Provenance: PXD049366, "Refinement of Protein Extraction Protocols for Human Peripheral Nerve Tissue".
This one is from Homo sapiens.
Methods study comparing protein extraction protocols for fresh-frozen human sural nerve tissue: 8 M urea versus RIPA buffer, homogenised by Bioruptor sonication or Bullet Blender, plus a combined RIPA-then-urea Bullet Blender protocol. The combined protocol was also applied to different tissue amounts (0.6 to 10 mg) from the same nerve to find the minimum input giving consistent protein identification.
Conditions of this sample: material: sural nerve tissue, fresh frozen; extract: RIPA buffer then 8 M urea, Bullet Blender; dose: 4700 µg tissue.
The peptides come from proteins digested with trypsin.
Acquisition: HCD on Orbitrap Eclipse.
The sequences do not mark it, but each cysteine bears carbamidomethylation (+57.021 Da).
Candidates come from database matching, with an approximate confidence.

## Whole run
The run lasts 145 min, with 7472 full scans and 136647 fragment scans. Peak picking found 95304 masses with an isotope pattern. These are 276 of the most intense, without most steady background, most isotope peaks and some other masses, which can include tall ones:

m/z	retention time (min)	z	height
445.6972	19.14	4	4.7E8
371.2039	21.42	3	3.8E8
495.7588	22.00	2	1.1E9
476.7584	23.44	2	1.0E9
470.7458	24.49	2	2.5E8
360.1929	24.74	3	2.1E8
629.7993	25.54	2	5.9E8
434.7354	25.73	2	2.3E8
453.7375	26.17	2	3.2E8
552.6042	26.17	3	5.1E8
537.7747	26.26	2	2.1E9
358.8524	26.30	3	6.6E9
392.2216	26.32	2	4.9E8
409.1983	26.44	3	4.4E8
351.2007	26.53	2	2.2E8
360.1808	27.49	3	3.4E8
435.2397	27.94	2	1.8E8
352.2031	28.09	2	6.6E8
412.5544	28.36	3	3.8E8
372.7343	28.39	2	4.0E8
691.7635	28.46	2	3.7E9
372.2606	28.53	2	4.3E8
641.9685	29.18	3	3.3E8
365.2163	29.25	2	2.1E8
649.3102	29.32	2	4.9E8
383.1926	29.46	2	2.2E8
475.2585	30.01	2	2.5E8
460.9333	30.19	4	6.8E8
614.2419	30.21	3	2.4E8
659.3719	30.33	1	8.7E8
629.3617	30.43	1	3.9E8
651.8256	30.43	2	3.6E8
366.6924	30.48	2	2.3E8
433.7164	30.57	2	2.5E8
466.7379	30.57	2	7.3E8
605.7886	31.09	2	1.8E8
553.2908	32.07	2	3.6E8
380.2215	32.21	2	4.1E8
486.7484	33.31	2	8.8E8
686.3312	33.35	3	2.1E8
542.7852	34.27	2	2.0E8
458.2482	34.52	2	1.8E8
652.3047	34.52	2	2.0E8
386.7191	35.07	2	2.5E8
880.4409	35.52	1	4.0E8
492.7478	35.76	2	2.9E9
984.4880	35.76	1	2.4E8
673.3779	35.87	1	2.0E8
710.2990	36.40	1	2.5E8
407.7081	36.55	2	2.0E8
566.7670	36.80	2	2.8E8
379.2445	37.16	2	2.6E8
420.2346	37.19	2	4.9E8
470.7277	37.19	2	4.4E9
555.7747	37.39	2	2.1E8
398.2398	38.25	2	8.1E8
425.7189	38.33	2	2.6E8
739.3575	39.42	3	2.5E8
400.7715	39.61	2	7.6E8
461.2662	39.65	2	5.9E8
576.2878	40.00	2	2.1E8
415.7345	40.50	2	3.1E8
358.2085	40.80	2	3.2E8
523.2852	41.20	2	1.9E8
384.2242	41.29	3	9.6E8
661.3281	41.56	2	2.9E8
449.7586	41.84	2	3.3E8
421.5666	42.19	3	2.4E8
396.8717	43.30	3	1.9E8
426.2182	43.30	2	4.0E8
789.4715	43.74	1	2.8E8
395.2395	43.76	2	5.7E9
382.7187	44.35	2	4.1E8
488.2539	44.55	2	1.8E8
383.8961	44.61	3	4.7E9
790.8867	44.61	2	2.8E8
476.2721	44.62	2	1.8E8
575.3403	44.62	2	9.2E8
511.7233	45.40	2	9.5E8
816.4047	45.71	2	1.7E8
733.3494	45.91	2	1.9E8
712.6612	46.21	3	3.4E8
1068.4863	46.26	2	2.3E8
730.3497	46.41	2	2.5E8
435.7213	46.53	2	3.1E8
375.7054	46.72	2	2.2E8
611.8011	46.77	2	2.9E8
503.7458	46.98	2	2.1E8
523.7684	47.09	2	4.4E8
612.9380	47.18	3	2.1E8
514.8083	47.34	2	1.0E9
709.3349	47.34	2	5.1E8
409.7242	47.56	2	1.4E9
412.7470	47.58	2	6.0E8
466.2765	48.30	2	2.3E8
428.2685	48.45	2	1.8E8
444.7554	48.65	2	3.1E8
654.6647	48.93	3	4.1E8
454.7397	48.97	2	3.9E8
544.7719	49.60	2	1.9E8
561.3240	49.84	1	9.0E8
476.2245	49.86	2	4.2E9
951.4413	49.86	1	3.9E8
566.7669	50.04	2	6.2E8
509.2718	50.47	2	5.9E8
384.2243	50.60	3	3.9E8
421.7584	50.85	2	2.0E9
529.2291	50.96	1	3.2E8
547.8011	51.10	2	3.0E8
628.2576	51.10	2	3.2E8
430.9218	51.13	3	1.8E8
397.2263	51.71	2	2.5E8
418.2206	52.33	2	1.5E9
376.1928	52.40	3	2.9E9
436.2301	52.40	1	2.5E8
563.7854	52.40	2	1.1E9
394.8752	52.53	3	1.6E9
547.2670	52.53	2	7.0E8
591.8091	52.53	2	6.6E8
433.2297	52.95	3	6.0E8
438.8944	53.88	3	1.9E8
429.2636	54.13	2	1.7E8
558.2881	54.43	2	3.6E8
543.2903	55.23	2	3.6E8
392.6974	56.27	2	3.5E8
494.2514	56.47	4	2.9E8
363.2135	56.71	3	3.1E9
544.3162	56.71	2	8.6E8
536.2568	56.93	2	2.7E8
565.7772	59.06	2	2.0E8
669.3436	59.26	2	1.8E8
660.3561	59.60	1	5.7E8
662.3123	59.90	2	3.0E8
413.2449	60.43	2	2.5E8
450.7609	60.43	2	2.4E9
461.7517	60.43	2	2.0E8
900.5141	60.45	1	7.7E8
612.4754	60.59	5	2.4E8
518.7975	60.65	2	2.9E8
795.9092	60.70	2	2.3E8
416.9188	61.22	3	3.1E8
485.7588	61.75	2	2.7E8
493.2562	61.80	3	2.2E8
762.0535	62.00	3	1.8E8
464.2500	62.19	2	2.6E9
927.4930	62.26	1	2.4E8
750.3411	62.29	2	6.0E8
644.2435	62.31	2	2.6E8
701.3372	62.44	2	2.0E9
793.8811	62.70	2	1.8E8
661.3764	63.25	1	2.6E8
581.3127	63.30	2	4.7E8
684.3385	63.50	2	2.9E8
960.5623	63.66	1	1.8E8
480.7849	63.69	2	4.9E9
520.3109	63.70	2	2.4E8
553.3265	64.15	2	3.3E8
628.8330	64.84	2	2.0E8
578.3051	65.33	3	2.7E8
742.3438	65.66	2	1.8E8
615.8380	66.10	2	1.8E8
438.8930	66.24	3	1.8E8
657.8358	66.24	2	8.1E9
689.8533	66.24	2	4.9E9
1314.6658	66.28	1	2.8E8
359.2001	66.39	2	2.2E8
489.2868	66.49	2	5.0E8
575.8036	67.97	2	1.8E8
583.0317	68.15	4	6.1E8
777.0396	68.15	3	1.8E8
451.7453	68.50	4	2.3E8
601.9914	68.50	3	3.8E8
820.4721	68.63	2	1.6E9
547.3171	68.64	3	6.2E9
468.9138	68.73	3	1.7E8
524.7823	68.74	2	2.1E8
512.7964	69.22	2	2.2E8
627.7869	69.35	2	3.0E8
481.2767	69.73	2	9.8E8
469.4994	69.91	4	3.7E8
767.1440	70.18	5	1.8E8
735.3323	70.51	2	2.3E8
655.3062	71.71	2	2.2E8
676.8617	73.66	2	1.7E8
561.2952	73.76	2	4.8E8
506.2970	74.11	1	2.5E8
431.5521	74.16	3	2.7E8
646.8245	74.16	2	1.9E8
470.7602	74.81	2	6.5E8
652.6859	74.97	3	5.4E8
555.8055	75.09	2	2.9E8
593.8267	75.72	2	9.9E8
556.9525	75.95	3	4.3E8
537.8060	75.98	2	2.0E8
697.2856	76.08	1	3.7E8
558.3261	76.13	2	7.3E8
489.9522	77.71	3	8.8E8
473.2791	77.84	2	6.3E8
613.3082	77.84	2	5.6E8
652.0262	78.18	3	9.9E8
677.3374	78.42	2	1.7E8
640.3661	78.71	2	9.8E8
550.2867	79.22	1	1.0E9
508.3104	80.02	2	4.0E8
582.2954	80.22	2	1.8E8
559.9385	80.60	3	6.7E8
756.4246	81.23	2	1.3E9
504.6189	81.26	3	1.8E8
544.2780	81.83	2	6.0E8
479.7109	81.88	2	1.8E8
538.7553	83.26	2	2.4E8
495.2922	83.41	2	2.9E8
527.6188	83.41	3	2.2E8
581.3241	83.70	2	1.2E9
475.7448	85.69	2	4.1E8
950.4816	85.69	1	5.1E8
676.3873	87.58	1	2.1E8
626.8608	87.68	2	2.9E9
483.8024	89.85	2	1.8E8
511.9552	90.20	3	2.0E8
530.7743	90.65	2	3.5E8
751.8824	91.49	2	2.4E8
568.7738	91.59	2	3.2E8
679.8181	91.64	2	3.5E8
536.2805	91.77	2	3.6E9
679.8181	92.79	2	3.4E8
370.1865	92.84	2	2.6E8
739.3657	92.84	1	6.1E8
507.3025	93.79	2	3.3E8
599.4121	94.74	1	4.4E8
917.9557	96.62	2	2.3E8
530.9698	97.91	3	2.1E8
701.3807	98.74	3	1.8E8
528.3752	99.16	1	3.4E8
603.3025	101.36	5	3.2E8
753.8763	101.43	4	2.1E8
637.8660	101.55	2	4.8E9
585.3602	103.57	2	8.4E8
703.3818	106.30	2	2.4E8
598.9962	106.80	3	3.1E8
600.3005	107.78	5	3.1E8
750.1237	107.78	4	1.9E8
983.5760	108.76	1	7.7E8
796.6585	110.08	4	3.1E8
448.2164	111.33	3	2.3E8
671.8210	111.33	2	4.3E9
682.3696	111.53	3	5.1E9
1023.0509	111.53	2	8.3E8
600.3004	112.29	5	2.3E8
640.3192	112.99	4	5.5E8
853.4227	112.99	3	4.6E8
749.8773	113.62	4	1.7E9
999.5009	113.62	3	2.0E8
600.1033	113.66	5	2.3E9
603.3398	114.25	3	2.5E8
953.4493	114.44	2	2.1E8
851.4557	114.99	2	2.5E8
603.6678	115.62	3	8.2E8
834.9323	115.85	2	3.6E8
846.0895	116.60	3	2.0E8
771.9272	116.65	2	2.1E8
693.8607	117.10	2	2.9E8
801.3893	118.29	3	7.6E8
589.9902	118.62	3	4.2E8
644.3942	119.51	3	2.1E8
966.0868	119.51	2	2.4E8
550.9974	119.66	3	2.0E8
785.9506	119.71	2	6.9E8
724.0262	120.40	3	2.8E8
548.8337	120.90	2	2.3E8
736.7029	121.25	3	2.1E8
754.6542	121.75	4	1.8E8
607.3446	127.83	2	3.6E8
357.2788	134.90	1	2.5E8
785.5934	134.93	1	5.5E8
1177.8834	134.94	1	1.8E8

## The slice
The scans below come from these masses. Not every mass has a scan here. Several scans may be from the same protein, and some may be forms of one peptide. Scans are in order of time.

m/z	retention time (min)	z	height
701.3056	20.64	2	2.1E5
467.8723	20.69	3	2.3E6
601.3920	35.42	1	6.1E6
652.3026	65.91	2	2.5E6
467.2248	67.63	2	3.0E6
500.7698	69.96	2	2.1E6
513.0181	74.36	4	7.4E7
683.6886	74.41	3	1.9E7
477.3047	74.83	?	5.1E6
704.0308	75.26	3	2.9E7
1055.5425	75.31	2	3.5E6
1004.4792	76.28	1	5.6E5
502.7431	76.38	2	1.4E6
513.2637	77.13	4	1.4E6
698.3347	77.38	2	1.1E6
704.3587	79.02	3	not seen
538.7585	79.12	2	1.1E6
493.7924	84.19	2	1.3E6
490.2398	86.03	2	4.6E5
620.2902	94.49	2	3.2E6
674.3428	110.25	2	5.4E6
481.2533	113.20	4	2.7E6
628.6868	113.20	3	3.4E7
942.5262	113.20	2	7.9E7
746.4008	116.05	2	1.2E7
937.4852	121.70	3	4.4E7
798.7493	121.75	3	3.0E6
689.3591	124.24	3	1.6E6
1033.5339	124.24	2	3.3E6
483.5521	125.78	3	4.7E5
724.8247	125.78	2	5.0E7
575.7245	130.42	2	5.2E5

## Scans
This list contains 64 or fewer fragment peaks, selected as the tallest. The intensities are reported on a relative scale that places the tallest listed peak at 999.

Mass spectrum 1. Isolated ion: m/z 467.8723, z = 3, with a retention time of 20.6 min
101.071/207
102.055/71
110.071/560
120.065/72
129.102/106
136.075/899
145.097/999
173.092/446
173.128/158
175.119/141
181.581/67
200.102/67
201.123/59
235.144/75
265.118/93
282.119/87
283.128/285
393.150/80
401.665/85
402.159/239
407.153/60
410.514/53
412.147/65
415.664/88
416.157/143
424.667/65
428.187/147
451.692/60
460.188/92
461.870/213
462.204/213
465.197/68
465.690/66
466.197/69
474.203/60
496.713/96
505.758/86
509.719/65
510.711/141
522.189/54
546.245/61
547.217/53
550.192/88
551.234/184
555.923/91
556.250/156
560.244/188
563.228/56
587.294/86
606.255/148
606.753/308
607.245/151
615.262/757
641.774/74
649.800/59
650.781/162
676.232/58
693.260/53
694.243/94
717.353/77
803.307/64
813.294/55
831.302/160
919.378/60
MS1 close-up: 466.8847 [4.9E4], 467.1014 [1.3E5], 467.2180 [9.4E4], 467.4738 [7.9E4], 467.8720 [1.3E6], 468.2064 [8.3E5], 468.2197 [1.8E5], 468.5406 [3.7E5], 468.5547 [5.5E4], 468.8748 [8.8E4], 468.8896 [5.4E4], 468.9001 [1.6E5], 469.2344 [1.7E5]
Top candidate: TAQEGDHGSHVYT (high)
Identified fragments: 101.071 -> imm(Q), 102.055 -> y1-H2O, 110.071 -> imm(H), 120.065 -> y1, 136.075 -> imm(Y), 145.097 -> a2, 173.092 -> b2, 200.102 -> internal AQ, 265.118 -> y2-H2O, 282.119 -> internal HGS, 283.128 -> y2, 410.514 -> y11 3+, 461.870 -> precursor-H2O 3+, 462.204 -> precursor-H2O 3+ isotope, 510.711 -> b10 2+, 551.234 -> y10 2+, 560.244 -> b11 2+, 606.255 -> y11-H2O 2+, 606.753 -> y11-NH3 2+, 615.262 -> y11 2+, 641.774 -> b12 2+, 650.781 -> y12 2+

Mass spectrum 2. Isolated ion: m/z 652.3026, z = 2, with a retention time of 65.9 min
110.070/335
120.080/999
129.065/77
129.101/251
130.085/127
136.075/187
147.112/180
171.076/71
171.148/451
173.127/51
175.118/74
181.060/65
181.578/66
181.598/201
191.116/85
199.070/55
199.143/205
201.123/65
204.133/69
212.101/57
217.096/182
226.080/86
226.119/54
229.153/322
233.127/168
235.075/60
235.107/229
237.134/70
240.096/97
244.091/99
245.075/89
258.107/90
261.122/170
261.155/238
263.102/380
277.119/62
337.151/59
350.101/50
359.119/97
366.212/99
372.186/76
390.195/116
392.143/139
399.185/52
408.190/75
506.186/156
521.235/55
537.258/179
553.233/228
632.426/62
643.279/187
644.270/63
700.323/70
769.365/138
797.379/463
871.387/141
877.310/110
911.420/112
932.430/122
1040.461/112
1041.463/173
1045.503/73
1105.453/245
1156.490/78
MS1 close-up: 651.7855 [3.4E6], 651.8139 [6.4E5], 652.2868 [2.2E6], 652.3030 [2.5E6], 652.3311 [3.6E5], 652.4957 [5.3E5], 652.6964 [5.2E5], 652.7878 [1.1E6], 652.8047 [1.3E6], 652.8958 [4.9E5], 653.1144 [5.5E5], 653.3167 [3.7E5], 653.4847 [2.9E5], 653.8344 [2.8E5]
Top candidate: VVSM(ox)DENFHPL (low)
Identified fragments: 110.070 -> imm(H), 120.080 -> imm(F), 171.148 -> a2, 199.143 -> b2, 229.153 -> y2, 350.101 -> internal SM(ox)D, 359.119 -> internal DEN, 366.212 -> y3, 506.186 -> internal DENF, 521.235 -> y9-CH4SO 2+, 553.233 -> y9 2+, 871.387 -> y7, 1041.463 -> y9-CH4SO, 1105.453 -> y9

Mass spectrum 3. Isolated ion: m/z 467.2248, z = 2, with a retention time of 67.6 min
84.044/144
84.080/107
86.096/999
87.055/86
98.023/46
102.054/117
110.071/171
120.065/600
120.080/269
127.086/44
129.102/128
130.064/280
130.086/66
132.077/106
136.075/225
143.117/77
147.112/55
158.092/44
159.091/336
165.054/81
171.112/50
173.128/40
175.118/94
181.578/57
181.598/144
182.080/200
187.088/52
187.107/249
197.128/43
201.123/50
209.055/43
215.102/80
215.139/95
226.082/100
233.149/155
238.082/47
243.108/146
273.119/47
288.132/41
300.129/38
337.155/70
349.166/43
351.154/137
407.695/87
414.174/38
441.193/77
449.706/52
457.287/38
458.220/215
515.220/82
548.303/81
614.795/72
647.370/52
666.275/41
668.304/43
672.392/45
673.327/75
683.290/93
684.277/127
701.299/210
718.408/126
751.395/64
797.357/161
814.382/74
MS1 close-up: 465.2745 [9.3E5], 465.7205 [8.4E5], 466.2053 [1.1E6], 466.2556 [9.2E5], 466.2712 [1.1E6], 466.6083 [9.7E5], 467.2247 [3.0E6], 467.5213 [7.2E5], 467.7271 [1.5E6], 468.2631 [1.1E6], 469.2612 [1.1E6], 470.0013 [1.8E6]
Top candidate: NQGNTWLT (high)
Identified fragments: 84.044 -> imm(Q-NH3), 86.096 -> imm(L/I), 87.055 -> a1, 102.054 -> y1-H2O, 120.065 -> y1, 159.091 -> imm(W), 215.139 -> y2-H2O, 226.082 -> b2-NH3, 233.149 -> y2, 243.108 -> b2, 273.119 -> internal GNT, 288.132 -> internal TW, 300.129 -> b3, 414.174 -> b4, 458.220 -> precursor-H2O 2+, 515.220 -> b5, 673.327 -> y6-H2O, 683.290 -> b6-H2O, 684.277 -> b6-NH3, 701.299 -> b6, 797.357 -> b7-NH3, 814.382 -> b7

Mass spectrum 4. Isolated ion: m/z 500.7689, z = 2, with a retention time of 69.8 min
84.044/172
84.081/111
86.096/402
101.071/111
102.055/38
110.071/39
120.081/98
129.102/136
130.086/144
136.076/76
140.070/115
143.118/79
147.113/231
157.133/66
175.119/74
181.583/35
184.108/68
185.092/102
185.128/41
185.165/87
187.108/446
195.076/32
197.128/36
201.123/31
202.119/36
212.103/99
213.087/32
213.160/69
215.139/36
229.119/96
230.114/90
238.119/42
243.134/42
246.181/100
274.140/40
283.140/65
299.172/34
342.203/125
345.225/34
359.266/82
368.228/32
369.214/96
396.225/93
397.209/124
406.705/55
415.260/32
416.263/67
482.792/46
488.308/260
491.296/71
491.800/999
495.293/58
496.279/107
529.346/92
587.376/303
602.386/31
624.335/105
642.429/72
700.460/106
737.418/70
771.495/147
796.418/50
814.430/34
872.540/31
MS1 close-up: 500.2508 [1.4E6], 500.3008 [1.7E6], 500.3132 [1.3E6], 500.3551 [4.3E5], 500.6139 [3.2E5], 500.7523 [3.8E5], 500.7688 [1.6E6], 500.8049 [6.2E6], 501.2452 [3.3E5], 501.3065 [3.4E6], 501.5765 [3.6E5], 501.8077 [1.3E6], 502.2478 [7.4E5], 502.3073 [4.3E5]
Top candidate: VSVQLEASPA (very low)
Identified fragments: 84.044 -> imm(E-H2O), 86.096 -> imm(L/I), 101.071 -> imm(Q), 102.055 -> imm(E), 187.108 -> b2, 274.140 -> y3, 396.225 -> b4-H2O, 397.209 -> b4-NH3, 796.418 -> b8-H2O, 814.430 -> b8

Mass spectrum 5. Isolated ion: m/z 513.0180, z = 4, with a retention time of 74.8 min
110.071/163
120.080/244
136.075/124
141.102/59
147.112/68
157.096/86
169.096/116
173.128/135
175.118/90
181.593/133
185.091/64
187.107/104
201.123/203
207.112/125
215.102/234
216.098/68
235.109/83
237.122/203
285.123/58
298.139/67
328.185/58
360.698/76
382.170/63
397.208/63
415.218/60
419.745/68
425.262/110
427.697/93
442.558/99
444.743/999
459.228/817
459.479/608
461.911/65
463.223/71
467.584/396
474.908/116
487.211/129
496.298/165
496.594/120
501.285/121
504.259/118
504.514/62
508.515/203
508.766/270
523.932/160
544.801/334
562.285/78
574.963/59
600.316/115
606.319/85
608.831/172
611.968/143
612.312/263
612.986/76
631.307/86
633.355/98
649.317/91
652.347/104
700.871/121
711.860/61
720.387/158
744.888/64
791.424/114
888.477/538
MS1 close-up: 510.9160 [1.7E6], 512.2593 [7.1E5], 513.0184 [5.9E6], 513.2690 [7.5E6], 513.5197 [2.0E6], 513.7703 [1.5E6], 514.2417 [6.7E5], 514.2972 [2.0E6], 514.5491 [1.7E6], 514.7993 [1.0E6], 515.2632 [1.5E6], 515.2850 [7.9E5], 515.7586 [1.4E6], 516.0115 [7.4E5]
Top candidate: VDLSFSPSQSLPASHAHLR (high)
Identified fragments: 110.071 -> imm(H), 120.080 -> imm(F), 141.102 -> internal PA-CO, 157.096 -> internal SP-CO, 169.096 -> internal PA, 173.128 -> internal LS-CO, 175.118 -> y1, 185.091 -> internal SP, 187.107 -> a2, 201.123 -> internal LS, 207.112 -> internal SF-CO, 215.102 -> b2, 216.098 -> internal SQ, 235.109 -> internal SF, 328.185 -> b3, 360.698 -> y6 2+, 397.208 -> b4-H2O, 415.218 -> b4, 425.262 -> y3, 444.743 -> y8 2+, 467.584 -> y13 3+, 496.298 -> y4, 496.594 -> y14 3+, 501.285 -> y9 2+, 508.515 -> precursor-H2O 4+, 508.766 -> precursor-H2O 4+ isotope, 544.801 -> y10 2+, 562.285 -> b5, 600.316 -> y11-NH3 2+, 608.831 -> y11 2+, 631.307 -> b6-H2O, 633.355 -> y5, 649.317 -> b6, 652.347 -> y12 2+, 700.871 -> y13 2+, 720.387 -> y6, 791.424 -> y7, 888.477 -> y8

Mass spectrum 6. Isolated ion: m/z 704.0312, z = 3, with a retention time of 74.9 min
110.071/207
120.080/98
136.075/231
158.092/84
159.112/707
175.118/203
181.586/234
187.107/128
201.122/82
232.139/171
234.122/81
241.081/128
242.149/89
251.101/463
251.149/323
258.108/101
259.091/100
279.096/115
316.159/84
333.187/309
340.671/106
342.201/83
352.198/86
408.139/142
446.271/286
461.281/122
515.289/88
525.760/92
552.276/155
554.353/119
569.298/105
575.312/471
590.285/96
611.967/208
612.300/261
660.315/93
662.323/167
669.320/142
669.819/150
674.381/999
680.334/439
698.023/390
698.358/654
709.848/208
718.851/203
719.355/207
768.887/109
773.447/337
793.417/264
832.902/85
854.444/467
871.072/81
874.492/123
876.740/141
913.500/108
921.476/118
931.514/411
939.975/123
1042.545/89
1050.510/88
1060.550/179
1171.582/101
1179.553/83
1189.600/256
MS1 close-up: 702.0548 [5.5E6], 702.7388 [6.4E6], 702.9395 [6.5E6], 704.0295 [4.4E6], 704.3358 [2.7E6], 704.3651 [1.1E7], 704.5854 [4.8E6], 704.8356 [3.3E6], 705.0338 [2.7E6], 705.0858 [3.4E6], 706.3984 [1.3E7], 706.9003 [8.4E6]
Top candidate: LHTEAQIQEEGTVVELTGR (high)
Identified fragments: 110.071 -> imm(H), 158.092 -> y1-NH3, 175.118 -> y1, 201.122 -> internal TV, 232.139 -> y2, 241.081 -> internal EE-H2O, 242.149 -> internal QI, 251.149 -> b2, 258.108 -> internal QE, 259.091 -> internal EE, 316.159 -> y3-NH3, 333.187 -> y3, 340.671 -> b6 2+, 342.201 -> internal VEL, 352.198 -> b3, 446.271 -> y4, 525.760 -> b9 2+, 552.276 -> b5, 575.312 -> y5, 590.285 -> b10 2+, 660.315 -> b12-H2O 2+, 662.323 -> b6-H2O, 669.320 -> b12 2+, 669.819 -> b12 2+ isotope, 674.381 -> y6, 680.334 -> b6, 698.023 -> precursor-H2O 3+, 698.358 -> precursor-NH3 3+, 709.848 -> b13-H2O 2+, 718.851 -> b13 2+, 719.355 -> b13 2+ isotope, 773.447 -> y7, 793.417 -> b7, 832.902 -> b15 2+, 874.492 -> y8, 913.500 -> y9-H2O, 921.476 -> b8, 931.514 -> y9, 939.975 -> b17 2+, 1042.545 -> y10-H2O, 1050.510 -> b9, 1060.550 -> y10, 1171.582 -> y11-H2O, 1179.553 -> b10, 1189.600 -> y11

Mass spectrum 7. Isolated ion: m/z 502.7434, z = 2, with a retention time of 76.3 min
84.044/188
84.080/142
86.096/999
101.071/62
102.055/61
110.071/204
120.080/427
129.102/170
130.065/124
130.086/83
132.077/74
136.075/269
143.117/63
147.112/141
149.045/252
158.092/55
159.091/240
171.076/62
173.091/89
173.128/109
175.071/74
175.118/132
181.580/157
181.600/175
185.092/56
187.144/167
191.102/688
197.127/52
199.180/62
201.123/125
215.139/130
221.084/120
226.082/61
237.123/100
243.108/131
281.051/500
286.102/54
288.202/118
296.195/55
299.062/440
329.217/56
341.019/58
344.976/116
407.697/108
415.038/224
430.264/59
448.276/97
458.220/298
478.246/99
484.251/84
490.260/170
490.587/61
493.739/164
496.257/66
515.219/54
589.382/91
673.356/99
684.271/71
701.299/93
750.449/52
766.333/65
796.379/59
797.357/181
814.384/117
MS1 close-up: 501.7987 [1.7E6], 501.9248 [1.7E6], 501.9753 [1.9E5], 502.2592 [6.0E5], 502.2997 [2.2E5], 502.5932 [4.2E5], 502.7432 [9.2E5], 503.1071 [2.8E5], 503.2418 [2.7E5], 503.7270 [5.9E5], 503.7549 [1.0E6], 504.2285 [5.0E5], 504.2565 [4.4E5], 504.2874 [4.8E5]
Relative to scan 3, the neutral mass is about 71.04 Da heavier. Recurring here: scan 3's b2, b5, b6 and b7. Moved by the same mass: that scan's y1 to 191.102 (y2 here).
Top candidate: NQGNTWLTA (fairly high)
Identified fragments: 84.044 -> imm(Q-NH3), 86.096 -> imm(L/I), 101.071 -> imm(Q), 159.091 -> imm(W), 173.091 -> y2-H2O, 191.102 -> y2, 226.082 -> b2-NH3, 243.108 -> b2, 490.260 -> y4, 493.739 -> precursor-H2O 2+, 515.219 -> b5, 684.271 -> b6-NH3, 701.299 -> b6, 796.379 -> b7-H2O, 797.357 -> b7-NH3, 814.384 -> b7

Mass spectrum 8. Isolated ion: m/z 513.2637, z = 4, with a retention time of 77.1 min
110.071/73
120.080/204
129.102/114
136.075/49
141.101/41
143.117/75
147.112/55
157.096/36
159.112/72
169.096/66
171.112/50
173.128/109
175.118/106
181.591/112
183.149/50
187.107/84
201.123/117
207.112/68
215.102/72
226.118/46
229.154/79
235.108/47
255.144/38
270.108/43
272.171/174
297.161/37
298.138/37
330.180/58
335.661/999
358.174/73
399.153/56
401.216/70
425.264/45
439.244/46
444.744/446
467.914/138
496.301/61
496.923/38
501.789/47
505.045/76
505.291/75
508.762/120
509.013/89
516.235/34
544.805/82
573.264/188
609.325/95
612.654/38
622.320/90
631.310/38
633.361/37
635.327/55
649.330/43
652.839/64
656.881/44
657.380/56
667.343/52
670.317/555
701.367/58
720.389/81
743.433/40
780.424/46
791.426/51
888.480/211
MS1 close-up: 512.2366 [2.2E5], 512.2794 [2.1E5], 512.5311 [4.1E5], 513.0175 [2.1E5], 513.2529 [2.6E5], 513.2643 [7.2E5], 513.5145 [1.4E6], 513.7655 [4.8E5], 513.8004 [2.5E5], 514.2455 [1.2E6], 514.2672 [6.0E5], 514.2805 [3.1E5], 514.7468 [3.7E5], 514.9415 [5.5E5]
Compared with scan 5, the neutral mass is about 0.98 Da heavier. Recurring here: that scan's y3, y4, y5, y6, y7, y8, y8 2+ and y10 2+. Moved by the same mass, divided by the ion's charge: scan 5's y11 2+ to 609.325, y12 2+ to 652.839, y13 2+ to 701.367, y13 3+ to 467.914, y14 3+ to 496.923.
Top candidate: VDLSFSPSQ(deam)SLPASHAHLR (high)
Identified fragments: 110.071 -> imm(H), 120.080 -> imm(F), 175.118 -> y1, 187.107 -> a2, 215.102 -> b2, 425.264 -> y3, 444.744 -> y8 2+, 467.914 -> y13 3+, 496.301 -> y4, 496.923 -> y14 3+, 508.762 -> precursor-H2O 4+, 509.013 -> precursor-NH3 4+, 544.805 -> y10 2+, 609.325 -> y11 2+, 612.654 -> y17 3+, 631.310 -> b6-H2O, 633.361 -> y5, 649.330 -> b6, 652.839 -> y12 2+, 701.367 -> y13 2+, 720.389 -> y6, 791.426 -> y7, 888.480 -> y8

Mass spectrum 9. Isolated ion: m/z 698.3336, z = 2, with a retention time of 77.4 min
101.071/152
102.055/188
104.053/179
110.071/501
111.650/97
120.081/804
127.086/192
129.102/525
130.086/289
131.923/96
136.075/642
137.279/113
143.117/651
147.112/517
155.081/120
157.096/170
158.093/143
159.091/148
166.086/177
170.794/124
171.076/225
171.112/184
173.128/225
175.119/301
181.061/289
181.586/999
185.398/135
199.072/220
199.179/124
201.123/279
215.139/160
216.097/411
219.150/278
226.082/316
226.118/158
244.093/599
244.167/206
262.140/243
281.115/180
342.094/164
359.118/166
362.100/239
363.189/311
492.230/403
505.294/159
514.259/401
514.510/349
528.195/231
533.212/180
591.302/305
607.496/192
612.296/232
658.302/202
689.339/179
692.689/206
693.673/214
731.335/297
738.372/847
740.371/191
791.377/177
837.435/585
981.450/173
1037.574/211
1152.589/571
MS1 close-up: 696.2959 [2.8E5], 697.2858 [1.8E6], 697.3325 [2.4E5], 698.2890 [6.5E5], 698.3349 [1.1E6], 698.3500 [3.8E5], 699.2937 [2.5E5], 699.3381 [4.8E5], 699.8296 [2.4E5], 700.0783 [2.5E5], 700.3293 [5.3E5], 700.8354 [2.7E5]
Top candidate: NEDSLVFVQ(deam)TDK (high)
Identified fragments: 102.055 -> imm(E), 120.081 -> imm(F), 129.102 -> y1-H2O, 130.086 -> y1-NH3, 147.112 -> y1, 216.097 -> a2, 226.082 -> b2-H2O, 244.093 -> b2, 262.140 -> y2, 342.094 -> b3-NH3, 359.118 -> b3, 363.189 -> y3, 492.230 -> y4, 591.302 -> y5, 658.302 -> b6, 689.339 -> precursor-H2O 2+, 738.372 -> y6, 837.435 -> y7, 1152.589 -> y10

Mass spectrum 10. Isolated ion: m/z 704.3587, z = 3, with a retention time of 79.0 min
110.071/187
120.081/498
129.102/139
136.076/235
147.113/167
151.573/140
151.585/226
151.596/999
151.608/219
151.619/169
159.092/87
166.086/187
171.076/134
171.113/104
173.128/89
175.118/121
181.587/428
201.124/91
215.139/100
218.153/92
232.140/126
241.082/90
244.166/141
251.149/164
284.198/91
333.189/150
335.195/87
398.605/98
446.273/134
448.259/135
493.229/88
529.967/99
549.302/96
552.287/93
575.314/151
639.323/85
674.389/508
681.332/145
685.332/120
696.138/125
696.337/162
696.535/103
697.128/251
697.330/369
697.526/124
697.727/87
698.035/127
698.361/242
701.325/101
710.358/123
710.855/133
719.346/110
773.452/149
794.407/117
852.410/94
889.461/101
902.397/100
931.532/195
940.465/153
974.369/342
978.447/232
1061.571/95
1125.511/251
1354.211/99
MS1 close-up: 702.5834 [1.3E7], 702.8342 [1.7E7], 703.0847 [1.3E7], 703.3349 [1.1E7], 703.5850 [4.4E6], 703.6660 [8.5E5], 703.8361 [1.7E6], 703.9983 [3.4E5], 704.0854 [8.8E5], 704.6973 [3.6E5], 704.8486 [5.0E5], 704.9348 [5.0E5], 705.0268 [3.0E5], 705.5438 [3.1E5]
Compared with scan 6, this peptide measures about 0.98 Da heavier. Shared peaks include scan 6's y1, y2, y3, y4, y5, y6, y7 and y9. Shifted by that mass, divided by the ion's charge: that scan's b6 to 681.332, b7 to 794.407, b13 2+ to 719.346, b17 2+ to 940.465.
Top candidate: LHTEAQ(deam)IQEEGTVVELTGR (high)
Identified fragments: 110.071 -> imm(H), 175.118 -> y1, 232.140 -> y2, 251.149 -> b2, 333.189 -> y3, 446.273 -> y4, 552.287 -> b5, 575.314 -> y5, 674.389 -> y6, 681.332 -> b6, 698.361 -> precursor-H2O 3+, 719.346 -> b13 2+, 773.452 -> y7, 794.407 -> b7, 931.532 -> y9, 940.465 -> b17 2+

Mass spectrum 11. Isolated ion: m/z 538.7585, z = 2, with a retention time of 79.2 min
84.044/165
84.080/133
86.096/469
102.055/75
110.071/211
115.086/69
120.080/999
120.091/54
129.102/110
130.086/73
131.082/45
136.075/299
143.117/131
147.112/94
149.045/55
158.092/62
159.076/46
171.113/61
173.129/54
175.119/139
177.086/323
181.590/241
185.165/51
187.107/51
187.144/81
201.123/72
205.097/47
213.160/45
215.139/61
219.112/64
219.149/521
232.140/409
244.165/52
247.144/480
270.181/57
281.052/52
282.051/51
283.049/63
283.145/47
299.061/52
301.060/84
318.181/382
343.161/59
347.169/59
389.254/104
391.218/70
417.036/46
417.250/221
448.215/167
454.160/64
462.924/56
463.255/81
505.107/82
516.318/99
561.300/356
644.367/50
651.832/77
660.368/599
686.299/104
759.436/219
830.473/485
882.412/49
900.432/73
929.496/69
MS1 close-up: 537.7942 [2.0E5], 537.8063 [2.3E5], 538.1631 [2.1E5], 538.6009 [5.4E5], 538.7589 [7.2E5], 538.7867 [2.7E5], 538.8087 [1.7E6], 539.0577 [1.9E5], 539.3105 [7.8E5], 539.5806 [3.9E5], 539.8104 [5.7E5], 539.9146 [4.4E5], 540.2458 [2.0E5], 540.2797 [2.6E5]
Top candidate: GGVEDEVTLSA (low)
Identified fragments: 84.044 -> imm(E-H2O), 86.096 -> imm(L/I), 102.055 -> imm(E), 159.076 -> y2-H2O, 177.086 -> y2, 343.161 -> b4, 391.218 -> y4, 686.299 -> b7, 882.412 -> b9-H2O, 900.432 -> b9

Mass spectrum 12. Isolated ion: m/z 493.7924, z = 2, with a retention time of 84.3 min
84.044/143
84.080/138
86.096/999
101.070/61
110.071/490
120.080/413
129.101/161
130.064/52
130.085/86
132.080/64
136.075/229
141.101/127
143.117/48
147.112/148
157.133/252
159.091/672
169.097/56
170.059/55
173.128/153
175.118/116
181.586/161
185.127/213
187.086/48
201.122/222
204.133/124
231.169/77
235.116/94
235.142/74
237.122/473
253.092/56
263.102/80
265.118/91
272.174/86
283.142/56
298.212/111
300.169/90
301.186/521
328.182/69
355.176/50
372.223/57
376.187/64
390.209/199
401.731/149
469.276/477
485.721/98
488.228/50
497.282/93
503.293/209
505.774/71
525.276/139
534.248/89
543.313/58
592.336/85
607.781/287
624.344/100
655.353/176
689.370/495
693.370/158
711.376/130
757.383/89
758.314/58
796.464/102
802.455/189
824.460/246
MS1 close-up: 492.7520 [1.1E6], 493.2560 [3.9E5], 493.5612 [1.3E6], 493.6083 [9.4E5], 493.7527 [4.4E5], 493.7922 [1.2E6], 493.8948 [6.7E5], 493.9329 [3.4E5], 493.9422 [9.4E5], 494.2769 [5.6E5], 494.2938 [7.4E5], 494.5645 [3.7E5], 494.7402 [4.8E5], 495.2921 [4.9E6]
Top candidate: ALIWLSQR (fairly high)
Identified fragments: 84.044 -> imm(Q-NH3), 86.096 -> imm(L/I), 101.070 -> imm(Q), 157.133 -> a2, 159.091 -> imm(W), 175.118 -> y1, 185.127 -> b2, 298.212 -> b3, 390.209 -> y3, 401.731 -> y6 2+, 503.293 -> y4, 689.370 -> y5, 802.455 -> y6

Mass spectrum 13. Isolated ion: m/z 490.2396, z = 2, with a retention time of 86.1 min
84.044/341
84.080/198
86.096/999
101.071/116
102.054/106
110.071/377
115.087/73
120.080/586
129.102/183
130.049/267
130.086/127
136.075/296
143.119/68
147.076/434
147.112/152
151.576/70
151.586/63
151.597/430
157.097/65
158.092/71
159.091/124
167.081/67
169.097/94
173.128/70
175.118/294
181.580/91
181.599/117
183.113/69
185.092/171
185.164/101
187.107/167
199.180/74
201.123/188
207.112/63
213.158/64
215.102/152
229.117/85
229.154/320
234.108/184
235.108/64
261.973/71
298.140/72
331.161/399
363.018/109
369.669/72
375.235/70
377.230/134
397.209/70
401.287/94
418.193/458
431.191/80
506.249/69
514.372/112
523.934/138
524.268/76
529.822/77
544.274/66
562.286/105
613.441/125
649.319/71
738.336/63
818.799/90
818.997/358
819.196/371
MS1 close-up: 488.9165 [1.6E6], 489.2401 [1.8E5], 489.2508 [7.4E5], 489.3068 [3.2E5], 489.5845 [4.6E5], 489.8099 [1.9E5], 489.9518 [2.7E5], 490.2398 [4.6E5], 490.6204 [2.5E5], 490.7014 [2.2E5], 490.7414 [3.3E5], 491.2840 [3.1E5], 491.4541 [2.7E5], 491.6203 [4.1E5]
Relative to scan 5, the neutral mass is about 1069.58 Da lighter. Shared peaks include scan 5's b2, b5 and b6.
Top candidate: VDLSFSPSQ (high)
Identified fragments: 84.044 -> imm(Q-NH3), 86.096 -> imm(L/I), 101.071 -> imm(Q), 120.080 -> imm(F), 130.049 -> y1-NH3, 147.076 -> y1, 187.107 -> a2, 215.102 -> b2, 234.108 -> y2, 331.161 -> y3, 397.209 -> b4-H2O, 418.193 -> y4, 544.274 -> b5-H2O, 562.286 -> b5, 649.319 -> b6

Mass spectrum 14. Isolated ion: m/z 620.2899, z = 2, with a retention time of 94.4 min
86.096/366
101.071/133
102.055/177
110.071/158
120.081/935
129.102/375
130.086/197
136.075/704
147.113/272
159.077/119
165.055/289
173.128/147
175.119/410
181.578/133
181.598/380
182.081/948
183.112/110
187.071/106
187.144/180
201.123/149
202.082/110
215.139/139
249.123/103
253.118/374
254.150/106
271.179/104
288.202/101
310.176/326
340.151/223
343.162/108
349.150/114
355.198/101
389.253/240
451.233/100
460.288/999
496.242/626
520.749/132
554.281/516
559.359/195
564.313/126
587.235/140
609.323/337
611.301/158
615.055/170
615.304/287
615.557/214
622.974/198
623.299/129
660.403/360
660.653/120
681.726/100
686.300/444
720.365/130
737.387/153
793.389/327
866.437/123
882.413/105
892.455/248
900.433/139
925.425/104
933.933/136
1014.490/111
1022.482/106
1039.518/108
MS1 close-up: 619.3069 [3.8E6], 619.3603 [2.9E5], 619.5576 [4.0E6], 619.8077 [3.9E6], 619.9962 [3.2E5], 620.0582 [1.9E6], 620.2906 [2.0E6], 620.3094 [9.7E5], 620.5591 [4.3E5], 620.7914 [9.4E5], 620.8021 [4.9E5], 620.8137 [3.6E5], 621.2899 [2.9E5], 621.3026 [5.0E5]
Top candidate: GGVEDEVTLSAY (high)
Identified fragments: 86.096 -> imm(L/I), 102.055 -> imm(E), 136.075 -> imm(Y), 182.081 -> y1, 253.118 -> y2, 340.151 -> y3, 343.162 -> b4, 554.281 -> y5, 587.235 -> b6, 686.300 -> b7, 882.413 -> b9-H2O, 900.433 -> b9

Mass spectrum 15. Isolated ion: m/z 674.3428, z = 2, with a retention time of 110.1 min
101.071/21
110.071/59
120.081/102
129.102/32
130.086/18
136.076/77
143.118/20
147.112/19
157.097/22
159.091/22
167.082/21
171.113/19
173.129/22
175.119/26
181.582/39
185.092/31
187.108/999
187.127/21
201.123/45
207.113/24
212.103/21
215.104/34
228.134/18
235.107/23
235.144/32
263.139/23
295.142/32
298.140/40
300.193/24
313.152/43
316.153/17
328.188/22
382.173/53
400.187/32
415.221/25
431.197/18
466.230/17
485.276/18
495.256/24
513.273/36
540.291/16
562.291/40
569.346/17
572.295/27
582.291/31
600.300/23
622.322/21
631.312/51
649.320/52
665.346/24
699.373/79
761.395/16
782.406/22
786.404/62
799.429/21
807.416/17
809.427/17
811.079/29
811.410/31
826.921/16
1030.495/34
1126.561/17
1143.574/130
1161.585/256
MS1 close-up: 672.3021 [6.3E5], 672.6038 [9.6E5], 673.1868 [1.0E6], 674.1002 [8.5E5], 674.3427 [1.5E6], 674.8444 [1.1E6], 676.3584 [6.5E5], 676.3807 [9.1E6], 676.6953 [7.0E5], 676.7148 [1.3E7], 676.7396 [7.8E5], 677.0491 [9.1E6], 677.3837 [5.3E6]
Compared with scan 13, this peptide measures about 368.21 Da heavier. Recurring here: that scan's b2, b5 and b6. Shifted by that mass: scan 13's y3 to 699.373 (y7 here), y4 to 786.404 (y8 here).
Top candidate: VDLSFSPSQSLPA (high)
Identified fragments: 101.071 -> imm(Q), 120.081 -> imm(F), 157.097 -> internal SP-CO, 167.082 -> internal SP-H2O, 173.129 -> internal LS-CO, 185.092 -> internal SP, 187.108 -> y2, 201.123 -> internal LS, 207.113 -> internal SF-CO, 215.104 -> b2, 235.107 -> internal SF, 295.142 -> internal PSQ-H2O, 298.140 -> internal DLS-H2O, 300.193 -> y3, 313.152 -> internal PSQ, 316.153 -> internal DLS, 328.188 -> b3, 400.187 -> internal SPSQ, 415.221 -> b4, 513.273 -> internal PSQSL, 562.291 -> b5, 631.312 -> b6-H2O, 649.320 -> b6, 665.346 -> precursor-H2O 2+, 699.373 -> y7, 786.404 -> y8, 1030.495 -> b10-H2O, 1143.574 -> b11-H2O, 1161.585 -> b11

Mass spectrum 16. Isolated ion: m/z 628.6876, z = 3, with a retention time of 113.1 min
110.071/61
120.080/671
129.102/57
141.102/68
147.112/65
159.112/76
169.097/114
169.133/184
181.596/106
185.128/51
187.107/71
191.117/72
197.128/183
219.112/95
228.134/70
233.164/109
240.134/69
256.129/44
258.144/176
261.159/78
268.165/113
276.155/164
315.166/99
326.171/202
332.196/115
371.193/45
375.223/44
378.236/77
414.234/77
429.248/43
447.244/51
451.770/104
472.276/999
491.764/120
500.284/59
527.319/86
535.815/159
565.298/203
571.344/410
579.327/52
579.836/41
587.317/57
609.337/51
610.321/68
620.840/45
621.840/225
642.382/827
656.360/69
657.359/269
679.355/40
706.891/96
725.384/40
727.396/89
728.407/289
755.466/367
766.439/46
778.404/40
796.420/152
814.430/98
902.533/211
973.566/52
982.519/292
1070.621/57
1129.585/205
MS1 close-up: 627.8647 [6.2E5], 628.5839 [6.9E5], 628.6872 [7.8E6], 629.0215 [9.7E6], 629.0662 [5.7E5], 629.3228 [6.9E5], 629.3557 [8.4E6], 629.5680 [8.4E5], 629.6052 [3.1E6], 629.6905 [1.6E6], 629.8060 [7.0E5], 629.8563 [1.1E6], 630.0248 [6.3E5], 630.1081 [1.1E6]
Top candidate: VSVQLEASPAFLAVPVEK (high)
Identified fragments: 120.080 -> imm(F), 129.102 -> y1-H2O, 147.112 -> y1, 159.112 -> a2, 169.097 -> b2-H2O, 169.133 -> internal VP-CO, 185.128 -> internal LA, 187.107 -> b2, 191.117 -> internal AF-CO, 197.128 -> internal VP, 219.112 -> internal AF, 228.134 -> internal VQ, 233.164 -> internal FL-CO, 256.129 -> internal ASP, 258.144 -> y2-H2O, 261.159 -> internal FL, 268.165 -> b3-H2O, 276.155 -> y2, 315.166 -> internal SVQ, 326.171 -> internal PVE, 332.196 -> internal AFL, 371.193 -> internal QLE, 375.223 -> y3, 378.236 -> y7 2+, 414.234 -> b4, 429.248 -> internal PAFL, 451.770 -> y8 2+, 472.276 -> y4, 500.284 -> internal PAFLA, 527.319 -> b5, 535.815 -> y10 2+, 571.344 -> y5, 579.327 -> y11 2+, 642.382 -> y6, 656.360 -> b6, 727.396 -> b7, 755.466 -> y7, 796.420 -> b8-H2O, 814.430 -> b8, 902.533 -> y8, 973.566 -> y9, 982.519 -> b10, 1070.621 -> y10, 1129.585 -> b11

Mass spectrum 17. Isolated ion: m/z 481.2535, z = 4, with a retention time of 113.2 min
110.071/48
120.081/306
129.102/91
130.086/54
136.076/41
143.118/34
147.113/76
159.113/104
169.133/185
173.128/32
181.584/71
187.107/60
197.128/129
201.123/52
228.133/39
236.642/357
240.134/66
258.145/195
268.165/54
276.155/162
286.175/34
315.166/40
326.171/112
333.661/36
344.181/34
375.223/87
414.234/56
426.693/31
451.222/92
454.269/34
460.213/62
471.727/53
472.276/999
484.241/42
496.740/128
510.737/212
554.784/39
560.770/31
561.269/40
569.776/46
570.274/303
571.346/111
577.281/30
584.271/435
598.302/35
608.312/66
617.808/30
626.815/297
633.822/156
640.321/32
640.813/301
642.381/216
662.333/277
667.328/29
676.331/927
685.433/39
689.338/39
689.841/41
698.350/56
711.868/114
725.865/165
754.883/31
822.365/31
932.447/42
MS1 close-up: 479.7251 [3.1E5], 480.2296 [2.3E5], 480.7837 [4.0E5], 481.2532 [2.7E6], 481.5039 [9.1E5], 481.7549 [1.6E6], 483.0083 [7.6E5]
Top candidate: no reliable match

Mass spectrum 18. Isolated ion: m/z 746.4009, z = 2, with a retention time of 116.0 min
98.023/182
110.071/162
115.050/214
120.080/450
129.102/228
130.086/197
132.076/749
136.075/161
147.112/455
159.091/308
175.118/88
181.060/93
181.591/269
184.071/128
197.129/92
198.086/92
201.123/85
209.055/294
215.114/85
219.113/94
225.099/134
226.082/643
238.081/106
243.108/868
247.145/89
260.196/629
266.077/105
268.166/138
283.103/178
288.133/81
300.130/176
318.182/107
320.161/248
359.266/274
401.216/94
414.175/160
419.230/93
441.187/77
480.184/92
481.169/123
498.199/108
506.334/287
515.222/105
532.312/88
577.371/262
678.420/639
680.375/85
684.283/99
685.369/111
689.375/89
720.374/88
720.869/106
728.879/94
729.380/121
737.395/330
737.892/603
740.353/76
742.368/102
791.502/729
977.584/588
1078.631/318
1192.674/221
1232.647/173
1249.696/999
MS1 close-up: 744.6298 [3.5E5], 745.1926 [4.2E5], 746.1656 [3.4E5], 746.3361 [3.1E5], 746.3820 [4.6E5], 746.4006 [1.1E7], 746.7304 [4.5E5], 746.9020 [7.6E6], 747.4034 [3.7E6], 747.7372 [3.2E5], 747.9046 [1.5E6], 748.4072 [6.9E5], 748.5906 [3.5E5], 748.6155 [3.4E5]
Relative to scan 7, this peptide measures about 487.31 Da heavier. The peaks in common include that scan's b2 and b5. Moved by the same mass: that scan's y2 to 678.420 (y6 here), y4 to 977.584 (y8 here).
Top candidate: NQGNTWLTAFVLK (high)
Identified fragments: 120.080 -> imm(F), 129.102 -> y1-H2O, 130.086 -> y1-NH3, 147.112 -> y1, 159.091 -> imm(W), 215.114 -> a2, 219.113 -> internal AF, 225.099 -> b2-H2O, 226.082 -> b2-NH3, 243.108 -> b2, 247.145 -> internal FV, 260.196 -> y2, 283.103 -> b3-NH3, 288.133 -> internal TW, 300.130 -> b3, 318.182 -> internal AFV, 320.161 -> internal TAF, 359.266 -> y3, 401.216 -> internal TWL, 414.175 -> b4, 419.230 -> internal TAFV, 498.199 -> b5-NH3, 506.334 -> y4, 515.222 -> b5, 577.371 -> y5, 678.420 -> y6, 680.375 -> y12-H2O 2+, 689.375 -> y12 2+, 737.395 -> precursor-H2O 2+, 737.892 -> precursor-NH3 2+, 791.502 -> y7, 977.584 -> y8, 1078.631 -> y9, 1192.674 -> y10, 1249.696 -> y11

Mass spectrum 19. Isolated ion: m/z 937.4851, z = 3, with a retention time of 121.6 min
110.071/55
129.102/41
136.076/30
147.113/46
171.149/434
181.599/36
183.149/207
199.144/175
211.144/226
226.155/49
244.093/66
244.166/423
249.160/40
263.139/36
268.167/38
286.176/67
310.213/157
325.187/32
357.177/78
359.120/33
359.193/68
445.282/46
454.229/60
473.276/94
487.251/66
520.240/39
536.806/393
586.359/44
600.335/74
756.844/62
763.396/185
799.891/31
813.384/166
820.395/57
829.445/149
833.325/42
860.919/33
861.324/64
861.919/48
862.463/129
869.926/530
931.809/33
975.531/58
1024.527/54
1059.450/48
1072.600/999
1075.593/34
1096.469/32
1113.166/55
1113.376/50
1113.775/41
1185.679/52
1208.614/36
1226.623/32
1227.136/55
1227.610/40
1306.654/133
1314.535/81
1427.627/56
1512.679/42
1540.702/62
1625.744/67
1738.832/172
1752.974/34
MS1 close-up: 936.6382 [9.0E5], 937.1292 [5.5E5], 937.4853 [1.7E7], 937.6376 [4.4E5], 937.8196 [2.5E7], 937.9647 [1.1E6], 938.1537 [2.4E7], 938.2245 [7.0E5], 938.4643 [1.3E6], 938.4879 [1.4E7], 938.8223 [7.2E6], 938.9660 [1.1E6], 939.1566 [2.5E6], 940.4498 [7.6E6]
Top candidate: VVSMDENFHPLNELIPLVYIQDPK (high)
Identified fragments: 110.071 -> imm(H), 129.102 -> y1-H2O, 136.076 -> imm(Y), 147.113 -> y1, 171.149 -> a2, 183.149 -> internal PL-CO, 199.144 -> b2, 211.144 -> internal PL, 226.155 -> y2-H2O, 244.093 -> internal EN, 244.166 -> y2, 263.139 -> internal VY, 268.167 -> b3-H2O, 286.176 -> b3, 310.213 -> internal PLV, 325.187 -> internal PLN, 357.177 -> internal LNE, 359.120 -> internal DEN, 359.193 -> y3, 454.229 -> internal PLNE, 473.276 -> internal PLVY, 487.251 -> y4, 520.240 -> internal YIQD, 536.806 -> y9 2+, 586.359 -> internal PLVYI, 600.335 -> y5, 756.844 -> b13 2+, 763.396 -> y6, 813.384 -> b14 2+, 860.919 -> b15-H2O 2+, 862.463 -> y7, 869.926 -> b15 2+, 931.809 -> precursor-NH3 3+, 1024.527 -> b18 2+, 1059.450 -> b9, 1072.600 -> y9, 1075.593 -> y18 2+, 1185.679 -> y10, 1226.623 -> b21 2+, 1306.654 -> y22 2+, 1512.679 -> b13, 1738.832 -> b15

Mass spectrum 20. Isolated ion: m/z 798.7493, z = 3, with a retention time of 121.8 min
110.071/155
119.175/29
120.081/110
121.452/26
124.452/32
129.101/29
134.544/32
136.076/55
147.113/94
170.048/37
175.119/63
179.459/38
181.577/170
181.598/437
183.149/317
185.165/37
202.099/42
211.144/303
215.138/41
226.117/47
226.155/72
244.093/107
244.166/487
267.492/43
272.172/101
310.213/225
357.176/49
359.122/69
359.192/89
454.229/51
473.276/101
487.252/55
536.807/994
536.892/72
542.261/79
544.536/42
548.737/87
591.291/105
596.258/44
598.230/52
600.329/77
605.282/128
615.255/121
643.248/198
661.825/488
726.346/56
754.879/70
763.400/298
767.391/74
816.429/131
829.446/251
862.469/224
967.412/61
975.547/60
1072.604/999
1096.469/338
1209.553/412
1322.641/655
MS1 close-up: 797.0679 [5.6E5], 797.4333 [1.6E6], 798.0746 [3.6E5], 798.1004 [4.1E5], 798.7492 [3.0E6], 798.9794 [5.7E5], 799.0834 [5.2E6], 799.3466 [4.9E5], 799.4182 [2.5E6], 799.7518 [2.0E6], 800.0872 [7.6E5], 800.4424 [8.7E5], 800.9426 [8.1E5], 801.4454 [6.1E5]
Compared with scan 19, this peptide measures about 416.21 Da lighter. The peaks in common include scan 19's y2, y3, y4, y5, y6, y7, y9 and y9 2+. Shifted by that mass, divided by the ion's charge: scan 19's b9 to 643.248 (b5 here), b13 to 1096.469 (b9 here), b13 2+ to 548.737 (b9 2+ here), b14 2+ to 605.282 (b10 2+ here), b15 to 1322.641 (b11 here).
Top candidate: DENFHPLNELIPLVYIQDPK (high)
Identified fragments: 110.071 -> imm(H), 120.081 -> imm(F), 129.101 -> y1-H2O, 136.076 -> imm(Y), 147.113 -> y1, 183.149 -> internal PL-CO, 211.144 -> internal PL, 226.155 -> y2-H2O, 244.093 -> internal EN, 244.166 -> y2, 310.213 -> internal PLV, 357.176 -> internal LNE, 359.122 -> b3, 359.192 -> y3, 454.229 -> internal PLNE, 473.276 -> internal PLVY, 487.252 -> y4, 536.807 -> y9 2+, 548.737 -> b9 2+, 600.329 -> y5, 605.282 -> b10 2+, 615.255 -> a5, 643.248 -> b5, 661.825 -> b11 2+, 763.400 -> y6, 816.429 -> b14 2+, 862.469 -> y7, 975.547 -> y8, 1072.604 -> y9, 1096.469 -> b9, 1209.553 -> b10, 1322.641 -> b11

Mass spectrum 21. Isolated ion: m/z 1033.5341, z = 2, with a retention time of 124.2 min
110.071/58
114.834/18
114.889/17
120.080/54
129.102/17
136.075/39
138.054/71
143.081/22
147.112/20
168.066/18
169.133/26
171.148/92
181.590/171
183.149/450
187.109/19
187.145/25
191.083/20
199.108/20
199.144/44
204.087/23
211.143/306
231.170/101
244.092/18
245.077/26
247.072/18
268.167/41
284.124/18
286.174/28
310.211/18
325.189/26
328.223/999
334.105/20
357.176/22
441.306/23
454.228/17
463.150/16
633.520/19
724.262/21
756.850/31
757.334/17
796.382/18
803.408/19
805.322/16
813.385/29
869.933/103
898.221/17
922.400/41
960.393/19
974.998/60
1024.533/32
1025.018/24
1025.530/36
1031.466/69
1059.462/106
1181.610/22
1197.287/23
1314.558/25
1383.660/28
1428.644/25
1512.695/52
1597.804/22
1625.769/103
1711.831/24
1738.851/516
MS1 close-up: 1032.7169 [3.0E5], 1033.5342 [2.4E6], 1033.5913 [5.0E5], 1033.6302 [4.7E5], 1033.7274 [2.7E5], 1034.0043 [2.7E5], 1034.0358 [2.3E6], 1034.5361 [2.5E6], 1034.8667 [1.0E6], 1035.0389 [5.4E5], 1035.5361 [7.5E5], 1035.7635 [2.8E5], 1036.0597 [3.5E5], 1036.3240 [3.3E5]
Relative to scan 19, the neutral mass is about 744.38 Da lighter. Recurring here: scan 19's b2, b3, b9, b13, b13 2+, b14 2+, b15 and b15 2+. Shifted by that mass: scan 19's y9 to 328.223 (y3 here), y10 to 441.306 (y4 here).
Top candidate: VVSMDENFHPLNELIPLV (high)
Identified fragments: 110.071 -> imm(H), 120.080 -> imm(F), 171.148 -> a2, 183.149 -> internal PL-CO, 187.109 -> internal VS, 199.144 -> b2, 211.143 -> internal PL, 231.170 -> y2, 244.092 -> internal EN, 245.077 -> internal DE, 268.167 -> b3-H2O, 286.174 -> b3, 310.211 -> y3-H2O, 325.189 -> internal PLN, 328.223 -> y3, 334.105 -> internal SMD, 357.176 -> internal LNE, 441.306 -> y4, 454.228 -> internal PLNE, 463.150 -> internal SMDE, 756.850 -> b13 2+, 813.385 -> b14 2+, 869.933 -> b15 2+, 922.400 -> b8, 974.998 -> b17 2+, 1024.533 -> precursor-H2O 2+, 1025.018 -> precursor-NH3 2+, 1031.466 -> a9, 1059.462 -> b9, 1383.660 -> b12, 1512.695 -> b13, 1625.769 -> b14, 1738.851 -> b15

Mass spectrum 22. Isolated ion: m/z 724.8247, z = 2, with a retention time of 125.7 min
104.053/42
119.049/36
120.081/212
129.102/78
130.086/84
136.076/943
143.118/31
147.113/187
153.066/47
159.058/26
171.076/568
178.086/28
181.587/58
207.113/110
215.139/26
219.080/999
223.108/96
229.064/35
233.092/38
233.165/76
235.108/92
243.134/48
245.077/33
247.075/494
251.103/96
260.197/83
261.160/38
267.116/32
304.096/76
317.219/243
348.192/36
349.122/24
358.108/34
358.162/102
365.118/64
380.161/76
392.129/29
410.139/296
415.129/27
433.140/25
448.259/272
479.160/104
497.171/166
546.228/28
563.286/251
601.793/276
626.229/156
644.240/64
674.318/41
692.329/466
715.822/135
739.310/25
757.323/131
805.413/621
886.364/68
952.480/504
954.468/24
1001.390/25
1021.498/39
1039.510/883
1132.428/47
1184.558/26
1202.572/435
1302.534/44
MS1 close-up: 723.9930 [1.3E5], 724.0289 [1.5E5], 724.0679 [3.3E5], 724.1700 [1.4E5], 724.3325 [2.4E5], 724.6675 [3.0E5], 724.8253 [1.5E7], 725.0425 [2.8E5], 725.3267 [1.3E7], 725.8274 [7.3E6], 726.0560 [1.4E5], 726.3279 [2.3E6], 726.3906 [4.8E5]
Top candidate: DMYSFLEDMGLK (high)
Identified fragments: 104.053 -> imm(M), 120.081 -> imm(F), 129.102 -> y1-H2O, 130.086 -> y1-NH3, 136.076 -> imm(Y), 147.113 -> y1, 207.113 -> internal SF-CO, 215.139 -> internal LE-CO, 219.080 -> a2, 223.108 -> internal YS-CO, 229.064 -> b2-H2O, 233.092 -> internal YS-H2O, 233.165 -> internal FL-CO, 235.108 -> internal SF, 243.134 -> internal LE, 245.077 -> internal ED, 247.075 -> b2, 251.103 -> internal YS, 260.197 -> y2, 261.160 -> internal FL, 304.096 -> internal DMG, 317.219 -> y3, 348.192 -> internal SFL, 358.162 -> internal LED, 392.129 -> b3-H2O, 410.139 -> b3, 433.140 -> internal EDMG, 448.259 -> y4, 479.160 -> b4-H2O, 497.171 -> b4, 563.286 -> y5, 601.793 -> y10 2+, 626.229 -> b5-H2O, 644.240 -> b5, 674.318 -> y6-H2O, 692.329 -> y6, 715.822 -> precursor-H2O 2+, 739.310 -> b6-H2O, 757.323 -> b6, 805.413 -> y7, 886.364 -> b7, 952.480 -> y8, 1001.390 -> b8, 1021.498 -> y9-H2O, 1039.510 -> y9, 1132.428 -> b9, 1184.558 -> y10-H2O, 1202.572 -> y10, 1302.534 -> b11

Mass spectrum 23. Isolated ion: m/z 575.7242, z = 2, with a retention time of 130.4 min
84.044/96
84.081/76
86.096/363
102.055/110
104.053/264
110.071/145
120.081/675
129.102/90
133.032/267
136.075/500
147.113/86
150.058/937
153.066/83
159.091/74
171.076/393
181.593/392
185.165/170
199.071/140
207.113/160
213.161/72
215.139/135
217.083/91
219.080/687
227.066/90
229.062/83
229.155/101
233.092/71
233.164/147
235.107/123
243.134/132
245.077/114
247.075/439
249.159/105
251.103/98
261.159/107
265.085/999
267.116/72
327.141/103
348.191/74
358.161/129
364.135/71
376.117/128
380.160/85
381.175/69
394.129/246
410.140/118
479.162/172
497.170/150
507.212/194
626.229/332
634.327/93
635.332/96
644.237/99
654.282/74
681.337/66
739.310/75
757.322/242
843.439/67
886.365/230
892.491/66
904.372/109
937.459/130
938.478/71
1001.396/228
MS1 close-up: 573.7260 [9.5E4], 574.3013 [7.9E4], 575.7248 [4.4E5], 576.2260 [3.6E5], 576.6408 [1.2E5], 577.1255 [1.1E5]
Compared with scan 22, this peptide measures about 298.20 Da lighter. Recurring here: scan 22's b2, b3, b4, b5, b6, b7 and b8. Shifted by that mass: scan 22's y4 to 150.058 (y1 here), y5 to 265.085 (y2 here), y6 to 394.129 (y3 here), y7 to 507.212 (y4 here), y8 to 654.282 (y5 here).
Top candidate: DMYSFLEDM (high)
Identified fragments: 84.044 -> imm(E-H2O), 86.096 -> imm(L/I), 102.055 -> imm(E), 104.053 -> imm(M), 120.081 -> imm(F), 136.075 -> imm(Y), 150.058 -> y1, 207.113 -> internal SF-CO, 215.139 -> internal LE-CO, 217.083 -> internal ED-CO, 219.080 -> a2, 227.066 -> internal ED-H2O, 229.062 -> b2-H2O, 233.092 -> internal YS-H2O, 233.164 -> internal FL-CO, 235.107 -> internal SF, 243.134 -> internal LE, 245.077 -> internal ED, 247.075 -> b2, 251.103 -> internal YS, 261.159 -> internal FL, 265.085 -> y2, 348.191 -> internal SFL, 358.161 -> internal LED, 376.117 -> y3-H2O, 394.129 -> y3, 410.140 -> b3, 479.162 -> b4-H2O, 497.170 -> b4, 507.212 -> y4, 626.229 -> b5-H2O, 644.237 -> b5, 654.282 -> y5, 739.310 -> b6-H2O, 757.322 -> b6, 886.365 -> b7, 904.372 -> y7, 1001.396 -> b8

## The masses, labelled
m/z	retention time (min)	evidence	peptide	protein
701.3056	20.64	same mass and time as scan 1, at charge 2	TAQEGDHGSHVYT	A2M
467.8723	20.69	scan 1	TAQEGDHGSHVYT	A2M
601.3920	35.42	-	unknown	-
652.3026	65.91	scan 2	VVSM(ox)DENFHPL (uncertain)	A2M, if the peptide is right
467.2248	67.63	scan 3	NQGNTWLT	A2M (or a close relative)
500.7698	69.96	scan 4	VSVQLEASPA (only a guess)	A2M, if the peptide is right
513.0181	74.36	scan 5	VDLSFSPSQSLPASHAHLR	A2M
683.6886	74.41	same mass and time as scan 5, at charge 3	VDLSFSPSQSLPASHAHLR	A2M
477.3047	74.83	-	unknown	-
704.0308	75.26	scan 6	LHTEAQIQEEGTVVELTGR	A2M
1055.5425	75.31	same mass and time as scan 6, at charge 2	LHTEAQIQEEGTVVELTGR	A2M
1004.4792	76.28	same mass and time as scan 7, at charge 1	NQGNTWLTA	A2M (or a close relative)
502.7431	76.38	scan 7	NQGNTWLTA	A2M (or a close relative)
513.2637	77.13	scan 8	VDLSFSPSQ(deam)SLPASHAHLR	A2M
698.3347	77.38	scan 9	NEDSLVFVQ(deam)TDK	A2M
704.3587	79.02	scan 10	LHTEAQ(deam)IQEEGTVVELTGR	A2M
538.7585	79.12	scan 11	GGVEDEVTLSA (only a guess)	A2M, if the peptide is right
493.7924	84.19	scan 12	ALIWLSQR	A2M
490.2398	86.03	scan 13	VDLSFSPSQ	A2M
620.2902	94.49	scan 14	GGVEDEVTLSAY	A2M
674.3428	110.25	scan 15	VDLSFSPSQSLPA	A2M
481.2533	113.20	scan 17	unknown	-
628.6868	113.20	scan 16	VSVQLEASPAFLAVPVEK	A2M
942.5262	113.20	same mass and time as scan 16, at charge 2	VSVQLEASPAFLAVPVEK	A2M
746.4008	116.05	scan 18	NQGNTWLTAFVLK	A2M (or a close relative)
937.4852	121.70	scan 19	VVSMDENFHPLNELIPLVYIQDPK	A2M
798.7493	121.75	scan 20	DENFHPLNELIPLVYIQDPK	A2M
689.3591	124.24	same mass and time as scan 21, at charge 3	VVSMDENFHPLNELIPLV	A2M
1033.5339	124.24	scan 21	VVSMDENFHPLNELIPLV	A2M
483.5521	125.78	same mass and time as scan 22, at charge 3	DMYSFLEDMGLK	A2M
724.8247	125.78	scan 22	DMYSFLEDMGLK	A2M
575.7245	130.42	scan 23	DMYSFLEDM	A2M

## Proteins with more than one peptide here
- Scans 1, 3, 5, 6, 7, 8, 9, 10, 12, 13, 14, 15, 16, 18, 19, 20, 21, 22 and 23: 17 peptides of Alpha-2-macroglobulin (A2M, P01023). These scans cover residues 124-135, 148-171, 320-338, 568-586, 665-676, 824-841, 1035-1047, 1066-1073, 1093-1104 and 1134-1146 of its 1474 residues. 3 of the peptides could also come from a close relative. Scans 2, 4 and 11 may belong here too.